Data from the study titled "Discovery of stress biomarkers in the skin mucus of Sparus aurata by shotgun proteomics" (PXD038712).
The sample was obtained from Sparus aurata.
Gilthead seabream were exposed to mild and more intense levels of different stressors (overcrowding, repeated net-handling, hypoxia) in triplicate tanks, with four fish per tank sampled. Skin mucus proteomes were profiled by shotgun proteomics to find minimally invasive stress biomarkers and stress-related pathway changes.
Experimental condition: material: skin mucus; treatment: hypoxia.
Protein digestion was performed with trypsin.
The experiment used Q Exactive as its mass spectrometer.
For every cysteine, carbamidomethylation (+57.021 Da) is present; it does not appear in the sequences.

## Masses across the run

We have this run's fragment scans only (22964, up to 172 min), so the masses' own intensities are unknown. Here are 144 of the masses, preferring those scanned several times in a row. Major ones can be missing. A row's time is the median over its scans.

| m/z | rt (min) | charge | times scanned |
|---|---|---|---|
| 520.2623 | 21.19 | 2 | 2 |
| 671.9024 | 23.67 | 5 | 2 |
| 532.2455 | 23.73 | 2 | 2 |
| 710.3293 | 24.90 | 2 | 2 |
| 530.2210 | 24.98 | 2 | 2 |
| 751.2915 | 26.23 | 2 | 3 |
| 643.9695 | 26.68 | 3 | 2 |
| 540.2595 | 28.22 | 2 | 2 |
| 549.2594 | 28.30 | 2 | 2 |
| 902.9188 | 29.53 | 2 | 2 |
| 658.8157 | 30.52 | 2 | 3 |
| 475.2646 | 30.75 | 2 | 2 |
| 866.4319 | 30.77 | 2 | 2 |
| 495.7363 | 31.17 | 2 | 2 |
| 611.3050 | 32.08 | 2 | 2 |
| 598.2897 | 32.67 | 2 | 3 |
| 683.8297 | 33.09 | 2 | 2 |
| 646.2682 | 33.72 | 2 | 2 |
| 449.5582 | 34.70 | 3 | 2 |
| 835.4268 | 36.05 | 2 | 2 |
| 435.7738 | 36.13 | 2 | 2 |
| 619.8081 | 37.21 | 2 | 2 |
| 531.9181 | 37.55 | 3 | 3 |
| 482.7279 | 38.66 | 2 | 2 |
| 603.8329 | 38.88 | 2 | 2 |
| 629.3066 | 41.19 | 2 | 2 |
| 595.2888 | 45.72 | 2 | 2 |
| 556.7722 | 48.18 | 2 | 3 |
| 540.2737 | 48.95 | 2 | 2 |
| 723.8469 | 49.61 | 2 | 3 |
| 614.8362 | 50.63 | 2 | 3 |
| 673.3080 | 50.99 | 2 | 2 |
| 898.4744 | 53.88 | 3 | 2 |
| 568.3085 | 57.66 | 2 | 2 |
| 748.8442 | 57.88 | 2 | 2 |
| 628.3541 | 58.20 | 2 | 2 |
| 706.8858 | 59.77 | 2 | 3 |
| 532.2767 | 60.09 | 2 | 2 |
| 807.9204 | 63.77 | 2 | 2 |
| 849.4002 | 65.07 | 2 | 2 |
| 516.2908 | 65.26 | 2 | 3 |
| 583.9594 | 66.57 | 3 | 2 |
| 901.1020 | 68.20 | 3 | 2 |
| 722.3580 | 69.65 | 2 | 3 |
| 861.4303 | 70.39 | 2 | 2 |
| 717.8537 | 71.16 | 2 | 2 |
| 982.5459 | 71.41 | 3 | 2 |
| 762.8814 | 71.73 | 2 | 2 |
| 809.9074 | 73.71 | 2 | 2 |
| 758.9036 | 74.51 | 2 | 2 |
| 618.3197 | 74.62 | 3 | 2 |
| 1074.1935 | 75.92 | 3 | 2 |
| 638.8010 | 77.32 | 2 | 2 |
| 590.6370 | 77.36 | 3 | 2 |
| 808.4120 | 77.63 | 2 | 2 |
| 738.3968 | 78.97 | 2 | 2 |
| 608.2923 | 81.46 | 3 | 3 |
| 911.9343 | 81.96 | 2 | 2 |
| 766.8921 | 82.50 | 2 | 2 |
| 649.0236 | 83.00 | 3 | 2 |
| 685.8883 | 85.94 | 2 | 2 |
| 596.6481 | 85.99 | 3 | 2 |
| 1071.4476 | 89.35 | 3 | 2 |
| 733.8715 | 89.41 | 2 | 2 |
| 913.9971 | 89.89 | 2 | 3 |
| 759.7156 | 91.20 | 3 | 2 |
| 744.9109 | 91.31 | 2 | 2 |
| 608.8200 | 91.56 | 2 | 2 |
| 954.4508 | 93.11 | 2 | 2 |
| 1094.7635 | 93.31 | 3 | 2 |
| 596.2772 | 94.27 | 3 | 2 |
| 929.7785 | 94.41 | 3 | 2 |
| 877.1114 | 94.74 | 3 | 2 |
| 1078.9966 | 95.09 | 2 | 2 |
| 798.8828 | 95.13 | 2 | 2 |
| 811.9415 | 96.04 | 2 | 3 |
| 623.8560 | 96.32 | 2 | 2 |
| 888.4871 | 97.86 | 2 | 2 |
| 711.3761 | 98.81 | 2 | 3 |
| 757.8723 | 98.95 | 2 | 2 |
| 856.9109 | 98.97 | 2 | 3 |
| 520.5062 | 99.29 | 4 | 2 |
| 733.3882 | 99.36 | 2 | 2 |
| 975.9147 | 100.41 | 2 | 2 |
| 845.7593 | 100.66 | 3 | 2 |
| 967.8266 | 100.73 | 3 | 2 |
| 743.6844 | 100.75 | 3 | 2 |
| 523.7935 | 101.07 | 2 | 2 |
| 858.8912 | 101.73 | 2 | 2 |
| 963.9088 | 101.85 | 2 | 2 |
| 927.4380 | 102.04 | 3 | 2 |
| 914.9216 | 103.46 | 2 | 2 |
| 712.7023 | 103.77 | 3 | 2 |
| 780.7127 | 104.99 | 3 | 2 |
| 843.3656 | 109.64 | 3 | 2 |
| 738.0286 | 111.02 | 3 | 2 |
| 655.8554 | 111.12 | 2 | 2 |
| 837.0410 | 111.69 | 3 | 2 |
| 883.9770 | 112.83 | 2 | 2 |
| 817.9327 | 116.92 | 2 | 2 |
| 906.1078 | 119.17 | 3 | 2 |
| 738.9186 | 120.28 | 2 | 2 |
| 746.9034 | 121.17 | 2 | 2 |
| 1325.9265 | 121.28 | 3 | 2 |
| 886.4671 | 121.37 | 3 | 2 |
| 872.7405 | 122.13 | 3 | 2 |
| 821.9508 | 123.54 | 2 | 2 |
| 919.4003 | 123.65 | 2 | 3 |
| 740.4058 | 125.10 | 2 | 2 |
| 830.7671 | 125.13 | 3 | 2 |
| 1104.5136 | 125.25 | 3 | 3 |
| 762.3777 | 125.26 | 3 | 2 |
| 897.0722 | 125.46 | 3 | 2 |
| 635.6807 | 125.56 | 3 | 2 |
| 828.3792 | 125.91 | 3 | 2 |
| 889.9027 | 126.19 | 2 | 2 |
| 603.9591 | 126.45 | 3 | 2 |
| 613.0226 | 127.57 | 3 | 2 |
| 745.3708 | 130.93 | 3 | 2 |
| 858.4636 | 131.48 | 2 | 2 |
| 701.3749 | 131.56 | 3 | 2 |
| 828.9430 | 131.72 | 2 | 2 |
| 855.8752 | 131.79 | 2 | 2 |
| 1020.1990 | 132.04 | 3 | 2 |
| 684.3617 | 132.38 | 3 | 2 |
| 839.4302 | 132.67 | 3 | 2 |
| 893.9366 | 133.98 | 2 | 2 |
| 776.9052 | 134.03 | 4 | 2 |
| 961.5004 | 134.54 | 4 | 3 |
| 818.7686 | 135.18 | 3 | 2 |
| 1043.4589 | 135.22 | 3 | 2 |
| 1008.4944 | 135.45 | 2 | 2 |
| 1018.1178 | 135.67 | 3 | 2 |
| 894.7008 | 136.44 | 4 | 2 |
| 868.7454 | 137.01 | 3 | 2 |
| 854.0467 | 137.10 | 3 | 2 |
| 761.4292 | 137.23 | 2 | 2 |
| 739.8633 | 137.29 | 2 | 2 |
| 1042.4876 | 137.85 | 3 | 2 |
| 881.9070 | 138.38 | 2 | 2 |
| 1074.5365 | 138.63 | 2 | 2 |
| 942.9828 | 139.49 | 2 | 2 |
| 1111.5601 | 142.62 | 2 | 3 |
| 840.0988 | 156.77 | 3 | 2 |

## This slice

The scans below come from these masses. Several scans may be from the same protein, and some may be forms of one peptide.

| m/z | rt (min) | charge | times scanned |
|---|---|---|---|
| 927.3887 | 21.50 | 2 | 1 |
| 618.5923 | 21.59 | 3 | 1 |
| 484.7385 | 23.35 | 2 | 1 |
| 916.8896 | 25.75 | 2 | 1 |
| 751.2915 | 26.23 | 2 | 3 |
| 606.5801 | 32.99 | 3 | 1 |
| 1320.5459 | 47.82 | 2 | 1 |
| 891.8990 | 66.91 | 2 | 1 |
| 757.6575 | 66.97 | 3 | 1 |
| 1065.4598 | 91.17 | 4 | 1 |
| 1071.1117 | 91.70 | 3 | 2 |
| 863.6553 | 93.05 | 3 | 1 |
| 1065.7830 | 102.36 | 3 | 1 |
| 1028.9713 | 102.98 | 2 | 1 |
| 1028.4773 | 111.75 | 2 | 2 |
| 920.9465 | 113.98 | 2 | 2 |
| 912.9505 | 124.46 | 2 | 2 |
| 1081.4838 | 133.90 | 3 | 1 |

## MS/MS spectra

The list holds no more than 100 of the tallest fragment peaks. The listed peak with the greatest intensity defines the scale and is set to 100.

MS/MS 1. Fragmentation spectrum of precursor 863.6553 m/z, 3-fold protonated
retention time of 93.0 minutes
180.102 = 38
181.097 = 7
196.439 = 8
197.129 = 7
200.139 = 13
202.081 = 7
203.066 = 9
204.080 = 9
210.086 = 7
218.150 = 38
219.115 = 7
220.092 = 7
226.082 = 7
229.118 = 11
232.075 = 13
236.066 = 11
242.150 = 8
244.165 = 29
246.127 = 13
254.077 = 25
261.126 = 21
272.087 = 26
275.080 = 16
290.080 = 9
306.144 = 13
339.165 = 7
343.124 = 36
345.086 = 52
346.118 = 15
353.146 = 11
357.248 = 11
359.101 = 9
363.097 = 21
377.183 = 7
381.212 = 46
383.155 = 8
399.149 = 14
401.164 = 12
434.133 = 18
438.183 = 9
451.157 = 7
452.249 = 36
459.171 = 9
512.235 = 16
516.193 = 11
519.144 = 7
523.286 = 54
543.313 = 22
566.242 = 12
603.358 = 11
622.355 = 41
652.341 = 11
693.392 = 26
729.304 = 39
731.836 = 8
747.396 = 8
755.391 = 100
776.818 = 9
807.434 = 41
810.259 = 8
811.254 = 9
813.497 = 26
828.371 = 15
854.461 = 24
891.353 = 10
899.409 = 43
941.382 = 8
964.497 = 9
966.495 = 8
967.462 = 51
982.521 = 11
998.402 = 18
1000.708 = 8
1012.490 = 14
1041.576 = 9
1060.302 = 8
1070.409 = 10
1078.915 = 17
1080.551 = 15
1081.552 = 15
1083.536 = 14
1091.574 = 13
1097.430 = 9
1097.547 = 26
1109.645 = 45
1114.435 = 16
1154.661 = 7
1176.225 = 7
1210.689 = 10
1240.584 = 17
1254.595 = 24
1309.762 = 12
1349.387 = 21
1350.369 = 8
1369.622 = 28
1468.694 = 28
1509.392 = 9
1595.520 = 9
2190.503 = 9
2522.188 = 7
Likeliest peptide: DSCACNTGGDCECLCNAVAAYAK, carrying a sodium ion in place of a proton (+21.982 Da) at an undetermined site, probability 90%
Assignments:
200.139	y2-H2O
203.066	b2
218.150	y2
242.150	internal AVA
306.144	internal AAY
345.086	b3-H2O
346.118	internal ACN
363.097	b3
377.183	internal AAYA
381.212	y3
434.133	b4
452.249	y4
523.286	y5
622.355	y6
693.392	y7
807.434	y8
941.382	y17++
967.462	y9
998.402	y18++
1060.302	b10
1080.551	y10
1081.552	y10 isotope
1240.584	y11
1349.387	b12
1369.622	y12

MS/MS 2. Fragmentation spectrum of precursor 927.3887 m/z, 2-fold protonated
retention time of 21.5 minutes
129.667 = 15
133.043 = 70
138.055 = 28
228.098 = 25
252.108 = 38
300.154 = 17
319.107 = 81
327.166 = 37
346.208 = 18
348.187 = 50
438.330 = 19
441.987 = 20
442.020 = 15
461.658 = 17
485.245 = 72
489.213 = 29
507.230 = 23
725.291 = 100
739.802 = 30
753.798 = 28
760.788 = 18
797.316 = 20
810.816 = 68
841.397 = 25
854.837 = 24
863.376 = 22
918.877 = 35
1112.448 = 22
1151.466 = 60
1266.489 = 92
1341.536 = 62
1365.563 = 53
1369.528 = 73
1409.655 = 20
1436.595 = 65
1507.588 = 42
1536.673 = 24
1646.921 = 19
Likeliest peptide: TGCVAVDQCPCVHNSK with a sodium ion in place of a proton (+21.982 Da); the site is not settled, probability 90%
Assignments:
133.043	imm(C(cam))
252.108	internal HN
319.107	b3
348.187	y3
485.245	y4
489.213	b5
725.291	b7
753.798	b13++
810.816	b14++
841.397	y7
918.877	parent-NH3++
1112.448	y9-NH3
1266.489	y10
1341.536	a12
1365.563	y11
1369.528	b12
1436.595	y12

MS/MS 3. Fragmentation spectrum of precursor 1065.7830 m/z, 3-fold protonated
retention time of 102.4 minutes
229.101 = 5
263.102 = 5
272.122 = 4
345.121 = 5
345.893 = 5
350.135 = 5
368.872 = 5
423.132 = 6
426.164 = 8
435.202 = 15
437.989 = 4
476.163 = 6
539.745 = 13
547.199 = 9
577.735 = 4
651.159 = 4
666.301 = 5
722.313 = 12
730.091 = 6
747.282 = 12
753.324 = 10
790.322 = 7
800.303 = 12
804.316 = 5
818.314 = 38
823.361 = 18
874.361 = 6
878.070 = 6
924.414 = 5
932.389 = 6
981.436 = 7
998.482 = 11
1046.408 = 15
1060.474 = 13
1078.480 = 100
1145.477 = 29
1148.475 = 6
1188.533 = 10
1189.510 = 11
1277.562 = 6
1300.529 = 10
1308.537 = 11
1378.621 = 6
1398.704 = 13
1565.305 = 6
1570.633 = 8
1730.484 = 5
Likeliest peptide: PSSPSCMAPMVYFDCSTAQPGTTGTECQK, probability 99%
Assignments:
229.101	internal PM
263.102	internal FD
272.122	b3
345.121	internal PSC
423.132	internal FDC
426.164	internal YFD
435.202	y3
476.163	internal PSCM
539.745	y10++
547.199	internal PSCMA
722.313	y6
747.282	b7
753.324	internal PMVYFD
790.322	a8
800.303	b8-H2O
818.314	b8
823.361	y7
924.414	y8
981.436	y9
1046.408	b10
1060.474	y10-H2O
1078.480	y10
1145.477	b11
1188.533	y11-H2O
1189.510	y21++
1277.562	y12
1308.537	b12
1378.621	y13
1570.633	b14

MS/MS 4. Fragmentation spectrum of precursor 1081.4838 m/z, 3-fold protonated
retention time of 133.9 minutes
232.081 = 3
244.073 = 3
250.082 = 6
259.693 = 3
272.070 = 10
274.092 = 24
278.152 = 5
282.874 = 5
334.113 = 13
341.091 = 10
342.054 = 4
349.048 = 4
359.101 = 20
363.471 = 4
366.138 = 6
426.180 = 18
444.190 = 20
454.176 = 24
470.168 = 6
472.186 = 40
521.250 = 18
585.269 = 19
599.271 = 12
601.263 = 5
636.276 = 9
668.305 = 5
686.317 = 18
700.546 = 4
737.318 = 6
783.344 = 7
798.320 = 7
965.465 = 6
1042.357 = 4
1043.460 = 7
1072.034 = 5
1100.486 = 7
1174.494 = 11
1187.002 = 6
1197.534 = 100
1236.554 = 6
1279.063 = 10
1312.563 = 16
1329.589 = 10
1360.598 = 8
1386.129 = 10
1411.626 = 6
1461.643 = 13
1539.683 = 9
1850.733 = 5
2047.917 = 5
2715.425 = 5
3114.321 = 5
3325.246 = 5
Likeliest peptide: [Gln->pyro-Glu]-QCSIITSVTFQSCHAQVDPGPYFDSCVR, probability 99%
Assignments:
244.073	a2
272.070	b2
341.091	b3-H2O
359.101	b3
444.190	a4
454.176	b4-H2O
472.186	b4
521.250	y4
585.269	b5
599.271	y10++
636.276	y5
668.305	b6-H2O
686.317	b6
783.344	y6
1043.460	y8
1100.486	y9
1197.534	y10
1279.063	y22++
1312.563	y11
1329.589	y23++
1386.129	y24++
1411.626	y12
1539.683	y13

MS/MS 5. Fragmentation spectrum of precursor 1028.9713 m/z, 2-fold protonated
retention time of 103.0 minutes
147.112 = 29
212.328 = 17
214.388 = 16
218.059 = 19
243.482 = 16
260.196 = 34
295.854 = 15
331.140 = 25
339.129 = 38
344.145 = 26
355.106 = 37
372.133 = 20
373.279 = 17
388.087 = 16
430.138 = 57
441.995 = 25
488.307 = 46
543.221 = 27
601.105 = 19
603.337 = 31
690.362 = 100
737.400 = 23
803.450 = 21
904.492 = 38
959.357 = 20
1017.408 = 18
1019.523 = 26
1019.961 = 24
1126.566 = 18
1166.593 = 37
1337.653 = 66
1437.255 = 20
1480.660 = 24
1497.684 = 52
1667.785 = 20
Likeliest peptide: QTCGLCGNFDTISN[Deamidated]DLIK, probability 99%
Assignments:
147.112	y1
218.059	internal CG
260.196	y2
331.140	internal CGL
344.145	internal N[Deamidated]DL
372.133	b3-H2O
373.279	y3
430.138	b4-NH3
488.307	y4
543.221	b5-NH3
603.337	y5
690.362	y6
803.450	y7
904.492	y8
1019.523	y9
1019.961	parent-H2O++
1166.593	y10
1337.653	y12
1480.660	y13-NH3
1497.684	y13
1667.785	y15

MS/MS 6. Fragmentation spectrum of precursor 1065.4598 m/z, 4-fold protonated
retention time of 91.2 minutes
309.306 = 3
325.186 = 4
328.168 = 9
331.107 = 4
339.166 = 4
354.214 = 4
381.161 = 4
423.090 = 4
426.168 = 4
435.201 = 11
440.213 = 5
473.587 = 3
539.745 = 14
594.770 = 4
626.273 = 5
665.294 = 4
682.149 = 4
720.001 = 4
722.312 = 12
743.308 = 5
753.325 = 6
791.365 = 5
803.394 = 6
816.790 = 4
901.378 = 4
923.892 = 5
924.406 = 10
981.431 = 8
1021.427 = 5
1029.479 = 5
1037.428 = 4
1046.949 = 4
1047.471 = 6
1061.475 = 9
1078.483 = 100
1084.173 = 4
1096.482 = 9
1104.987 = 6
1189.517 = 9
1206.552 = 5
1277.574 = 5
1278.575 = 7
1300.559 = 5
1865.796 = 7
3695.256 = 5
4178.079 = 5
Likeliest peptide: QGALSCSGGTKPSSPSCMAPM[Oxidation]VYFDCSTAQPGTTGTECQK picked at isotope +1, probability 35%; else QGALSCSGGTKPSSPSCM[Oxidation]APMVYFDCSTAQPGTTGTECQK picked at isotope +1, probability 20%
Localization is not certain.
Assignments, taking the likeliest candidate:
426.168	internal YFD
435.201	y3
440.213	b5-NH3
539.745	y10++
594.770	y11-H2O++
665.294	y5
722.312	y6
743.308	b8-H2O
901.378	b10-H2O
923.892	b19-H2O++
924.406	y8
981.431	y9
1029.479	b11-H2O
1078.483	y10
1189.517	y11-NH3
1206.552	y11
1277.574	y12
1278.575	y12 isotope

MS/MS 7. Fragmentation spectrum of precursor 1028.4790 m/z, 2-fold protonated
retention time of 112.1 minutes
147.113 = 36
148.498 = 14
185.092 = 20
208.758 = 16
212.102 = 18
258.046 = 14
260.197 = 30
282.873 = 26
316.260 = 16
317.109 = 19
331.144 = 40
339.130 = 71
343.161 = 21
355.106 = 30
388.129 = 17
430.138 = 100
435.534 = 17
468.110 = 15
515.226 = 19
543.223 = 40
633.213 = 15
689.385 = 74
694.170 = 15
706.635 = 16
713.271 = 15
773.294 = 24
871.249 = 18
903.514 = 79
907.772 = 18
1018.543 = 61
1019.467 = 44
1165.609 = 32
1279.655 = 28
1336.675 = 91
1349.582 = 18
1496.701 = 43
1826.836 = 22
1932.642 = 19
Relative to scan 5, the neutral mass is about 0.98 Da lighter. The peaks in common include scan 5's y1 and y2. Shifted by that mass: scan 5's y6 to 689.385, y8 to 903.514, y9 to 1018.543, y10 to 1165.609, y12 to 1336.675.
Likeliest peptide: QTCGLCGNFDTISNDLIK, probability 99%
Assignments:
147.113	y1
212.102	b2-H2O
260.197	y2
317.109	internal SND
331.144	internal CGL
343.161	internal NDL
430.138	b4-NH3
543.223	b5-NH3
689.385	y6
903.514	y8
1018.543	y9
1019.467	parent-H2O++
1165.609	y10
1279.655	y11
1336.675	y12
1496.701	y13
1826.836	y16

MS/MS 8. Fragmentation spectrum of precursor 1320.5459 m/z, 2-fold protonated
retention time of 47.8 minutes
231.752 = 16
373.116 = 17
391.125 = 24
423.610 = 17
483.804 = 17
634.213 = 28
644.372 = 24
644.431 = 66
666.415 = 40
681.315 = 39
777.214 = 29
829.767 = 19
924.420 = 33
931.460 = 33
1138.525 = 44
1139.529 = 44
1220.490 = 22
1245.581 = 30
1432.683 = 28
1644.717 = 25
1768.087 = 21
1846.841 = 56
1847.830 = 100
Likeliest peptide: CTEENCPGTCSVEGGAHINTFDGK, probability 90%
Assignments:
373.116	b3-H2O
391.125	b3
634.213	b5
681.315	y6
777.214	b6-NH3
931.460	y8
1245.581	y12
1846.841	y18
1847.830	y18 isotope

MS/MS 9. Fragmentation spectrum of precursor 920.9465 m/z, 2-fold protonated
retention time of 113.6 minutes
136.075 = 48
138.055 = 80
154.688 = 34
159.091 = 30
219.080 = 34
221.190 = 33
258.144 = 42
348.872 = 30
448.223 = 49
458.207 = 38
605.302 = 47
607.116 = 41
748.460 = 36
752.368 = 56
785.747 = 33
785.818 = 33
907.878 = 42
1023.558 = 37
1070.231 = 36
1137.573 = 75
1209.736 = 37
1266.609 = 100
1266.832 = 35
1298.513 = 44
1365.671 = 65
Likeliest peptide: AM[Oxidation]SGLVEGTAGVFANSWK, probability 90%
Assignments:
159.091	imm(W)
219.080	b2
258.144	internal SGL
458.207	b5-H2O
605.302	y5
752.368	y6
1137.573	y11
1266.609	y12
1365.671	y13

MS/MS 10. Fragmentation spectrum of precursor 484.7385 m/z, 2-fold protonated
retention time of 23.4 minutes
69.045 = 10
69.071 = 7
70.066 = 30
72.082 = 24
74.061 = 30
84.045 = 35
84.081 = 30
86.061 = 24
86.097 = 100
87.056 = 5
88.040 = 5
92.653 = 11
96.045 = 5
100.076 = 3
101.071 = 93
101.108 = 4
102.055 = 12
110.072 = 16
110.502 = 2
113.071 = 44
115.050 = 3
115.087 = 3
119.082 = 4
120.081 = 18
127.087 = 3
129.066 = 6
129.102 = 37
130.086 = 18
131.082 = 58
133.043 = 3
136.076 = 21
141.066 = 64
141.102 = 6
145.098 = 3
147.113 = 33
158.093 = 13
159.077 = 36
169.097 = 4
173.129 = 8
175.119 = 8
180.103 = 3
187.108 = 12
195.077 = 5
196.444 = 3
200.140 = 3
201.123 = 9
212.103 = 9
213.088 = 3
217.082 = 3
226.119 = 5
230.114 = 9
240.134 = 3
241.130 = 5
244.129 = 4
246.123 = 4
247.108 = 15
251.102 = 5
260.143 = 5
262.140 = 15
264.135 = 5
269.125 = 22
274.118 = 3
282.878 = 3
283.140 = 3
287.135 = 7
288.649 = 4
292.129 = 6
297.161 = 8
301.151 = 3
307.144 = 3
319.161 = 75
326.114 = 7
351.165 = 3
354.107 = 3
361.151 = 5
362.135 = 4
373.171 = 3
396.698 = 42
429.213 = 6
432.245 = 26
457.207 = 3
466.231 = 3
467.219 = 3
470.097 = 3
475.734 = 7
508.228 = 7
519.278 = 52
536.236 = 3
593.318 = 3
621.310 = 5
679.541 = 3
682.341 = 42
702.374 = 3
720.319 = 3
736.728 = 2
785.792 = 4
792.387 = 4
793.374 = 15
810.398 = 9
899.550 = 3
Likeliest peptide: GTQYSIGDK, probability 99%
Assignments:
74.061	imm(T)
84.045	imm(Q-NH3)
84.081	imm(K-NH3)
86.097	imm(L/I)
88.040	imm(D)
101.071	imm(Q)
101.108	imm(K)
129.102	y1-H2O
130.086	y1-NH3
131.082	a2
136.076	imm(Y)
141.066	b2-H2O
147.113	y1
159.077	b2
173.129	internal SI-CO
201.123	internal SI
212.103	internal TQ-H2O
230.114	internal TQ
244.129	y2-H2O
251.102	internal YS
260.143	y5++
262.140	y2
264.135	internal QY-CO
269.125	b3-H2O
287.135	b3
292.129	internal QY
301.151	y3-H2O
319.161	y3
373.171	internal SIGD
396.698	y7-H2O++
432.245	y4
475.734	parent-H2O++
519.278	y5
682.341	y6
792.387	y7-H2O
793.374	y7-NH3
810.398	y7

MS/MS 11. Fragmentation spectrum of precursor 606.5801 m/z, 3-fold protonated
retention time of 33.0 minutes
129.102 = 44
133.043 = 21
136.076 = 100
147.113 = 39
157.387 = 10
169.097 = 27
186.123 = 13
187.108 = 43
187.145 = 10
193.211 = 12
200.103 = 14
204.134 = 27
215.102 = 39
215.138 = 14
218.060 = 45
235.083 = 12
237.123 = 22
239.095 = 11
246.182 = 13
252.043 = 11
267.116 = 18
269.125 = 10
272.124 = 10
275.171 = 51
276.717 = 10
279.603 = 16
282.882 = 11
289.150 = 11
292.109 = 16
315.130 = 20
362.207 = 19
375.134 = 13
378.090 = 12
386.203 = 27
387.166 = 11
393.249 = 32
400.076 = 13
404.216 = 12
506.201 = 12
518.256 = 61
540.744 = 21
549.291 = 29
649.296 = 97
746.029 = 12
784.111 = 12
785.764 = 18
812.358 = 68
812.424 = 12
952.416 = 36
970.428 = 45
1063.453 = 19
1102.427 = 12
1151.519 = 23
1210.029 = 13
Likeliest peptide: VDGCGCAQGTYMNEAGK, probability 99%
Assignments:
129.102	y1-H2O
133.043	imm(C(cam))
136.076	imm(Y)
147.113	y1
186.123	y2-H2O
187.108	a2
200.103	internal AQ
204.134	y2
215.102	b2
218.060	internal GC
272.124	b3
275.171	y3
315.130	internal NEA
375.134	internal MNE
378.090	internal CGC
386.203	y4-H2O
404.216	y4
518.256	y5
540.744	y10-H2O++
649.296	y6
812.358	y7
952.416	y9-H2O
970.428	y9
1151.519	y11-H2O

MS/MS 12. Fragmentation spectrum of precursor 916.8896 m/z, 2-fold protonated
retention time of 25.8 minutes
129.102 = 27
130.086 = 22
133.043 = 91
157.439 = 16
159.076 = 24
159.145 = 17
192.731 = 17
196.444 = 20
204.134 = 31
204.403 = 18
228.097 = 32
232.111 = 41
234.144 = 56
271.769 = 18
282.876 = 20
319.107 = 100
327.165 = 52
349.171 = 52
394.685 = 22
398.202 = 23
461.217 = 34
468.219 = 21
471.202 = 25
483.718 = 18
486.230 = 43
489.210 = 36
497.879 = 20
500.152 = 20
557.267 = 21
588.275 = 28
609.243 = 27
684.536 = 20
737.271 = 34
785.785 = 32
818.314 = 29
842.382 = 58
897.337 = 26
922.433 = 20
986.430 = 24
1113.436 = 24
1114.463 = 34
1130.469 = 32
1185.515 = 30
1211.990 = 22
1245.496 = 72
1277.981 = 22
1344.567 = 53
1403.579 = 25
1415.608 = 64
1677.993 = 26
Relative to scan 2, the neutral mass is about 21.00 Da lighter. Shared peaks include that scan's b3 and b5. Moved by the same mass: that scan's y10 to 1245.496, y11 to 1344.567, y12 to 1415.608.
Likeliest peptide: TGCVAVDQCPCVHN[Deamidated]SK, probability 99%
Assignments:
129.102	y1-H2O
130.086	y1-NH3
133.043	imm(C(cam))
159.076	b2
234.144	y2
319.107	b3
349.171	y3
461.217	a5
468.219	y4-H2O
471.202	b5-H2O
486.230	y4
489.210	b5
588.275	b6
609.243	internal PCVHN[Deamidated]
842.382	y7
1113.436	y9-NH3
1130.469	y9
1245.496	y10
1344.567	y11
1415.608	y12

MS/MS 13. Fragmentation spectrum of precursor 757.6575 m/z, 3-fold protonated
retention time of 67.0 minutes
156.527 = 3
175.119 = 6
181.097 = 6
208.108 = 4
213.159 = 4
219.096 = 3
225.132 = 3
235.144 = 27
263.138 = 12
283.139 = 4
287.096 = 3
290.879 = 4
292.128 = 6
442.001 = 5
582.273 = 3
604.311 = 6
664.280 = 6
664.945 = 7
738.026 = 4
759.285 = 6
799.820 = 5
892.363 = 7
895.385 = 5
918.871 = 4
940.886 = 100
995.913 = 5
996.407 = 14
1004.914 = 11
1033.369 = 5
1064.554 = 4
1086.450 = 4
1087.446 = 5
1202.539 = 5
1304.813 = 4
Likeliest peptide: VYQPGQTLTVECNTCYCR + a sodium ion in place of a proton (+21.982 Da) (site open), probability 40%
Assignments:
175.119	y1
235.144	a2
263.138	b2
283.139	internal QPG
292.128	internal YQ
759.285	y5
799.820	y12++
892.363	y14++
940.886	y15++
995.913	y16-H2O++
996.407	y16-NH3++
1004.914	y16++
1033.369	y7
1086.450	y17++

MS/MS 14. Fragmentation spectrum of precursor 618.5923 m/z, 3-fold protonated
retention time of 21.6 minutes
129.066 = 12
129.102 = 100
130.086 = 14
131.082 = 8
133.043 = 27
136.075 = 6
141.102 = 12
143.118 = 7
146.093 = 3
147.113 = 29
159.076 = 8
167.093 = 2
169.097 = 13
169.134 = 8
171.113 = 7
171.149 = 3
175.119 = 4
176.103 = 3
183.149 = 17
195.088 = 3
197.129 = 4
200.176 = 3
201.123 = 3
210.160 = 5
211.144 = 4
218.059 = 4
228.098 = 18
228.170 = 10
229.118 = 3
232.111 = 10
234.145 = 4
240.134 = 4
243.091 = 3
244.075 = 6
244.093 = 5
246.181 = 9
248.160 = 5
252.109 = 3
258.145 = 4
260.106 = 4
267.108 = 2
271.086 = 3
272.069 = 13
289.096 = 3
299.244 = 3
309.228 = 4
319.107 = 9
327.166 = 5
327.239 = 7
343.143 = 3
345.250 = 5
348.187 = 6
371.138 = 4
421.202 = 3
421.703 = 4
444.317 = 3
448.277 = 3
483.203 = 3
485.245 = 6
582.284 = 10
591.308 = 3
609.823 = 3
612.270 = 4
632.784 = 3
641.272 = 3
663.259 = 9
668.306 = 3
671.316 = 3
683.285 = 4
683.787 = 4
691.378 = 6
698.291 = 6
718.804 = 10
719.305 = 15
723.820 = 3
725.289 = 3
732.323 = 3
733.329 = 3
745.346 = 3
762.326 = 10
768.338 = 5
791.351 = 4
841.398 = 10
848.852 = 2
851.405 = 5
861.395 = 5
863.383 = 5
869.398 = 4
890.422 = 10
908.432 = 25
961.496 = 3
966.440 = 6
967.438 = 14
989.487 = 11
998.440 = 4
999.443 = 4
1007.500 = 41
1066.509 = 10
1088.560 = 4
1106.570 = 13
The same neutral mass as scan 2, at another charge and at about the same time. Recurring here: that scan's b3, b7, y3, y4 and y7.
Likeliest peptide: TGCVAVDQCPCVHNSK plus a sodium ion in place of a proton (+21.982 Da), site not determined, probability 90%
Assignments:
129.102	y1-H2O
130.086	y1-NH3
131.082	a2
133.043	imm(C(cam))
147.113	y1
159.076	b2
234.145	y2
319.107	b3
348.187	y3
421.202	y7++
485.245	y4
683.285	y11++
683.787	y11++ isotope
718.804	y12++
719.305	y12++ isotope
725.289	b7
768.338	y13++
841.398	y7

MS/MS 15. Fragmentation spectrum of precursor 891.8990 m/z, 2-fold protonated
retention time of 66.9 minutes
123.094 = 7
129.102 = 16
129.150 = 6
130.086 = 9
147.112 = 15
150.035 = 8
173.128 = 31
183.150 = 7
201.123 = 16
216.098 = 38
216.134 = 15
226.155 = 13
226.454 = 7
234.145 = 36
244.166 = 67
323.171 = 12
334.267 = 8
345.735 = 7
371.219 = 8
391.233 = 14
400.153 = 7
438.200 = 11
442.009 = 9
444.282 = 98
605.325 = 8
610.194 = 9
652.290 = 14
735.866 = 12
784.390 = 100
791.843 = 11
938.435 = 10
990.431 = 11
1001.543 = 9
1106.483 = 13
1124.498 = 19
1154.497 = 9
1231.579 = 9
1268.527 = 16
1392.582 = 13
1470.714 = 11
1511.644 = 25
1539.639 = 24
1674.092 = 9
Likeliest peptide: SLSQVDYSCQTTFPK + a sodium ion in place of a proton (+21.982 Da) (site open), probability 40%
Assignments:
129.102	y1-H2O
130.086	y1-NH3
147.112	y1
173.128	a2
201.123	b2
226.155	y2-H2O
244.166	y2
391.233	y3
652.290	b6
791.843	y13++
1268.527	y10
1392.582	b12
1511.644	a13
1539.639	b13

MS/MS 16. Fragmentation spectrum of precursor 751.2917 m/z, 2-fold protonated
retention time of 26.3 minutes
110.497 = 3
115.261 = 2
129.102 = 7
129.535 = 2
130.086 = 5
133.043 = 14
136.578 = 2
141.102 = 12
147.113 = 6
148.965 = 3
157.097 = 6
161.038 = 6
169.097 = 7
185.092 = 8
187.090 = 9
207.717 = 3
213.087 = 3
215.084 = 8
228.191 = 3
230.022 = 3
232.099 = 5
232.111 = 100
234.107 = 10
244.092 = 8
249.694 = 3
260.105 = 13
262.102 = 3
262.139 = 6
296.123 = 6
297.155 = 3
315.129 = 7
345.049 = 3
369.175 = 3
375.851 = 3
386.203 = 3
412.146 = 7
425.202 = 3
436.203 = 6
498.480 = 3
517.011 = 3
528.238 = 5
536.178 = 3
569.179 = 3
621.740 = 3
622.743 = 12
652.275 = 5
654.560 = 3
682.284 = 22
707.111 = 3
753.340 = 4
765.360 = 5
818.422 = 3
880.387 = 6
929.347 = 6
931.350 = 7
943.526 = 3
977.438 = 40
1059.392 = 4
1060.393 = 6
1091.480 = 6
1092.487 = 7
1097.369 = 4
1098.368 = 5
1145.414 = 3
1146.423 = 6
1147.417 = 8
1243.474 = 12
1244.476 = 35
Likeliest peptide: CVPSESCPCYDK, probability 99%
Assignments:
129.102	y1-H2O
130.086	y1-NH3
133.043	a1
147.113	y1
232.111	a2
260.105	b2
262.139	y2
425.202	y3
536.178	internal PCYD
621.740	y10++
682.284	y5
929.347	y7
1145.414	y9

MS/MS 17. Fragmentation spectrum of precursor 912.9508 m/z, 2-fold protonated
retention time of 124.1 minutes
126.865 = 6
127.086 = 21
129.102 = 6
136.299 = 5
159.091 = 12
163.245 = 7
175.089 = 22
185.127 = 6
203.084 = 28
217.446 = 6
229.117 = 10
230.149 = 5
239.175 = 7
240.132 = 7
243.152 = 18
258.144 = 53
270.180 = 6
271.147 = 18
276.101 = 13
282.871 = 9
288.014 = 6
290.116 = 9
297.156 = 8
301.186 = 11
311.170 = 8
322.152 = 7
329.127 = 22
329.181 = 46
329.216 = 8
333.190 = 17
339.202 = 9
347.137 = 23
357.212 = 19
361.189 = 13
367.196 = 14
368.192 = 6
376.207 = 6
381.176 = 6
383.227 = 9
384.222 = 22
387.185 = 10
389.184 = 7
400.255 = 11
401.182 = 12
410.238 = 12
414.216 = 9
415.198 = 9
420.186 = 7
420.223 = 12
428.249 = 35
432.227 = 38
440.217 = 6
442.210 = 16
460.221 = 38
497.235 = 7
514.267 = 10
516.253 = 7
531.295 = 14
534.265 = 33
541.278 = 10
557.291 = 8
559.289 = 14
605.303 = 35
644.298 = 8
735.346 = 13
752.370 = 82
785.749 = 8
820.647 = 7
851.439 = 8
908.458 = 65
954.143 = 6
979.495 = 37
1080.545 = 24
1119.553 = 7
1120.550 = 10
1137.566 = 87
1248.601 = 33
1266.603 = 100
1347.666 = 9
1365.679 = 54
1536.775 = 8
Compared with scan 9, the neutral mass is about 15.99 Da lighter. The peaks in common include that scan's y5, y6, y11, y12 and y13. Shifted by that mass: that scan's b2 to 203.084.
Likeliest peptide: AMSGLVEGTAGVFANSWK, probability 99%
Assignments:
129.102	y1-H2O
159.091	imm(W)
175.089	a2
203.084	b2
229.117	internal VE
240.132	internal SGL-H2O
258.144	internal SGL
270.180	internal GLV
276.101	internal MSG
290.116	b3
329.127	b4-H2O
329.181	internal TAGV
333.190	y2
347.137	b4
357.212	internal SGLV
387.185	internal VEGT
389.184	internal MSGL
420.186	internal FANS
420.223	y3
432.227	a5
442.210	b5-H2O
460.221	b5
516.253	y4-H2O
531.295	a6
534.265	y4
541.278	b6-H2O
559.289	b6
605.303	y5
735.346	y6-NH3
752.370	y6
851.439	y7
908.458	y8
979.495	y9
1080.545	y10
1119.553	y11-H2O
1120.550	y11-H2O isotope
1137.566	y11
1248.601	y12-H2O
1266.603	y12
1347.666	y13-H2O
1365.679	y13

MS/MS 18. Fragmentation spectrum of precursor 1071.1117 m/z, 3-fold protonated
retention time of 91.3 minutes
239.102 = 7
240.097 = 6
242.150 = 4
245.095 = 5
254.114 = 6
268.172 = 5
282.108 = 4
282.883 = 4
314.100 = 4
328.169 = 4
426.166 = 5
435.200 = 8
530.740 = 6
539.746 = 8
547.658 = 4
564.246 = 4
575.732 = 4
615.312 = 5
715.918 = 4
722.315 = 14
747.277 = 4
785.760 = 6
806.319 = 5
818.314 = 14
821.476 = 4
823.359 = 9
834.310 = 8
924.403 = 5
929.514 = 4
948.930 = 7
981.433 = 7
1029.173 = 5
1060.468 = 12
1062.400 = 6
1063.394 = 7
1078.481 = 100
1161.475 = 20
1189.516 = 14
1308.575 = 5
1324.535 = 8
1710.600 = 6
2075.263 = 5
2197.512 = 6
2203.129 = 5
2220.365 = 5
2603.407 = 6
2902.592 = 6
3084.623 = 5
Compared with scan 3, the neutral mass is about 15.99 Da heavier. Recurring here: scan 3's b8, y3, y6, y7, y8, y9, y10 and y10++. Moved by the same mass: that scan's b10 to 1062.400, b11 to 1161.475, b12 to 1324.535.
Likeliest peptide: PSSPSCMAPM[Oxidation]VYFDCSTAQPGTTGTECQK, probability 85%
Assignments:
245.095	internal PM[Oxidation]
254.114	b3-H2O
426.166	internal YFD
435.200	y3
530.740	y10-H2O++
539.746	y10++
564.246	y4
722.315	y6
747.277	b7
806.319	y7-NH3
818.314	b8
823.359	y7
924.403	y8
981.433	y9
1060.468	y10-H2O
1062.400	b10
1063.394	b10 isotope
1078.481	y10
1161.475	b11
1189.516	y11-NH3
1324.535	b12

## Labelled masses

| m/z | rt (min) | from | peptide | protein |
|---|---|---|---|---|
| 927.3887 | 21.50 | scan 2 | TGCVAVDQCPCVHNSK with a sodium ion in place of a proton (+21.982 Da) (unlocalised) | VWFD domain-containing protein (A0A671UB16) |
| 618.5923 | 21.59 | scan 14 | TGCVAVDQCPCVHNSK and a sodium ion in place of a proton (+21.982 Da), position not fixed by the fragments | VWFD domain-containing protein (A0A671UB16) |
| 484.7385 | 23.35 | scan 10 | GTQYSIGDK | VWFD domain-containing protein (A0A671UB16) |
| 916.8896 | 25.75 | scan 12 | TGCVAVDQCPCVHN[Deamidated]SK | VWFD domain-containing protein (A0A671UB16) |
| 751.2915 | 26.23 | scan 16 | CVPSESCPCYDK | VWFD domain-containing protein (A0A671UB16) |
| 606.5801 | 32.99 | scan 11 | VDGCGCAQGTYMNEAGK | VWFD domain-containing protein (A0A671UB16) |
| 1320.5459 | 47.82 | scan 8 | CTEENCPGTCSVEGGAHINTFDGK | VWFD domain-containing protein (A0A671UB16) |
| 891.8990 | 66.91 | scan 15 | SLSQVDYSCQTTFPK and a sodium ion in place of a proton (+21.982 Da), position not fixed by the fragments (only a guess) | VWFD domain-containing protein (A0A671UB16), if the peptide is right |
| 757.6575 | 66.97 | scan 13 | VYQPGQTLTVECNTCYCR and a sodium ion in place of a proton (+21.982 Da), position not fixed by the fragments (only a guess) | VWFD domain-containing protein (A0A671UB16), if the peptide is right |
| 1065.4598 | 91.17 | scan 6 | QGALSCSGGTKPSSPSCMAPM[Oxidation]VYFDCSTAQPGTTGTECQK picked at isotope +1 (only a guess) | VWFD domain-containing protein (A0A671UB16), if the peptide is right |
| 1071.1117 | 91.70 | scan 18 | PSSPSCMAPM[Oxidation]VYFDCSTAQPGTTGTECQK | VWFD domain-containing protein (A0A671UB16) |
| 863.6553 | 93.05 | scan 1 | DSCACNTGGDCECLCNAVAAYAK with a sodium ion in place of a proton (+21.982 Da) (unlocalised) | VWFD domain-containing protein (A0A671UB16) |
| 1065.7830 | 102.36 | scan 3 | PSSPSCMAPMVYFDCSTAQPGTTGTECQK | VWFD domain-containing protein (A0A671UB16) |
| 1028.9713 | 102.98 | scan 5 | QTCGLCGNFDTISN[Deamidated]DLIK | VWFD domain-containing protein (A0A671UB16) |
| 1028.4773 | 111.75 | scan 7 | QTCGLCGNFDTISNDLIK | VWFD domain-containing protein (A0A671UB16) |
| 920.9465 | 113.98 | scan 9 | AM[Oxidation]SGLVEGTAGVFANSWK | VWFD domain-containing protein (A0A671UB16) |
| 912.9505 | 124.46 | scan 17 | AMSGLVEGTAGVFANSWK | VWFD domain-containing protein (A0A671UB16) |
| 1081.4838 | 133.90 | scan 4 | [Gln->pyro-Glu]-QCSIITSVTFQSCHAQVDPGPYFDSCVR | VWFD domain-containing protein (A0A671UB16) |

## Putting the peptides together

- Scans 1, 2, 3, 4, 5, 7, 8, 9, 10, 11, 12, 14, 16, 17 and 18: 10 peptides of VWFD domain-containing protein (A0A671UB16). These scans cover residues 129-146, 285-300, 324-347, 466-483, 619-647, 679-707, 969-1019 and 1112-1120 of its 1468 residues. Scans 6, 13 and 15 may belong here too.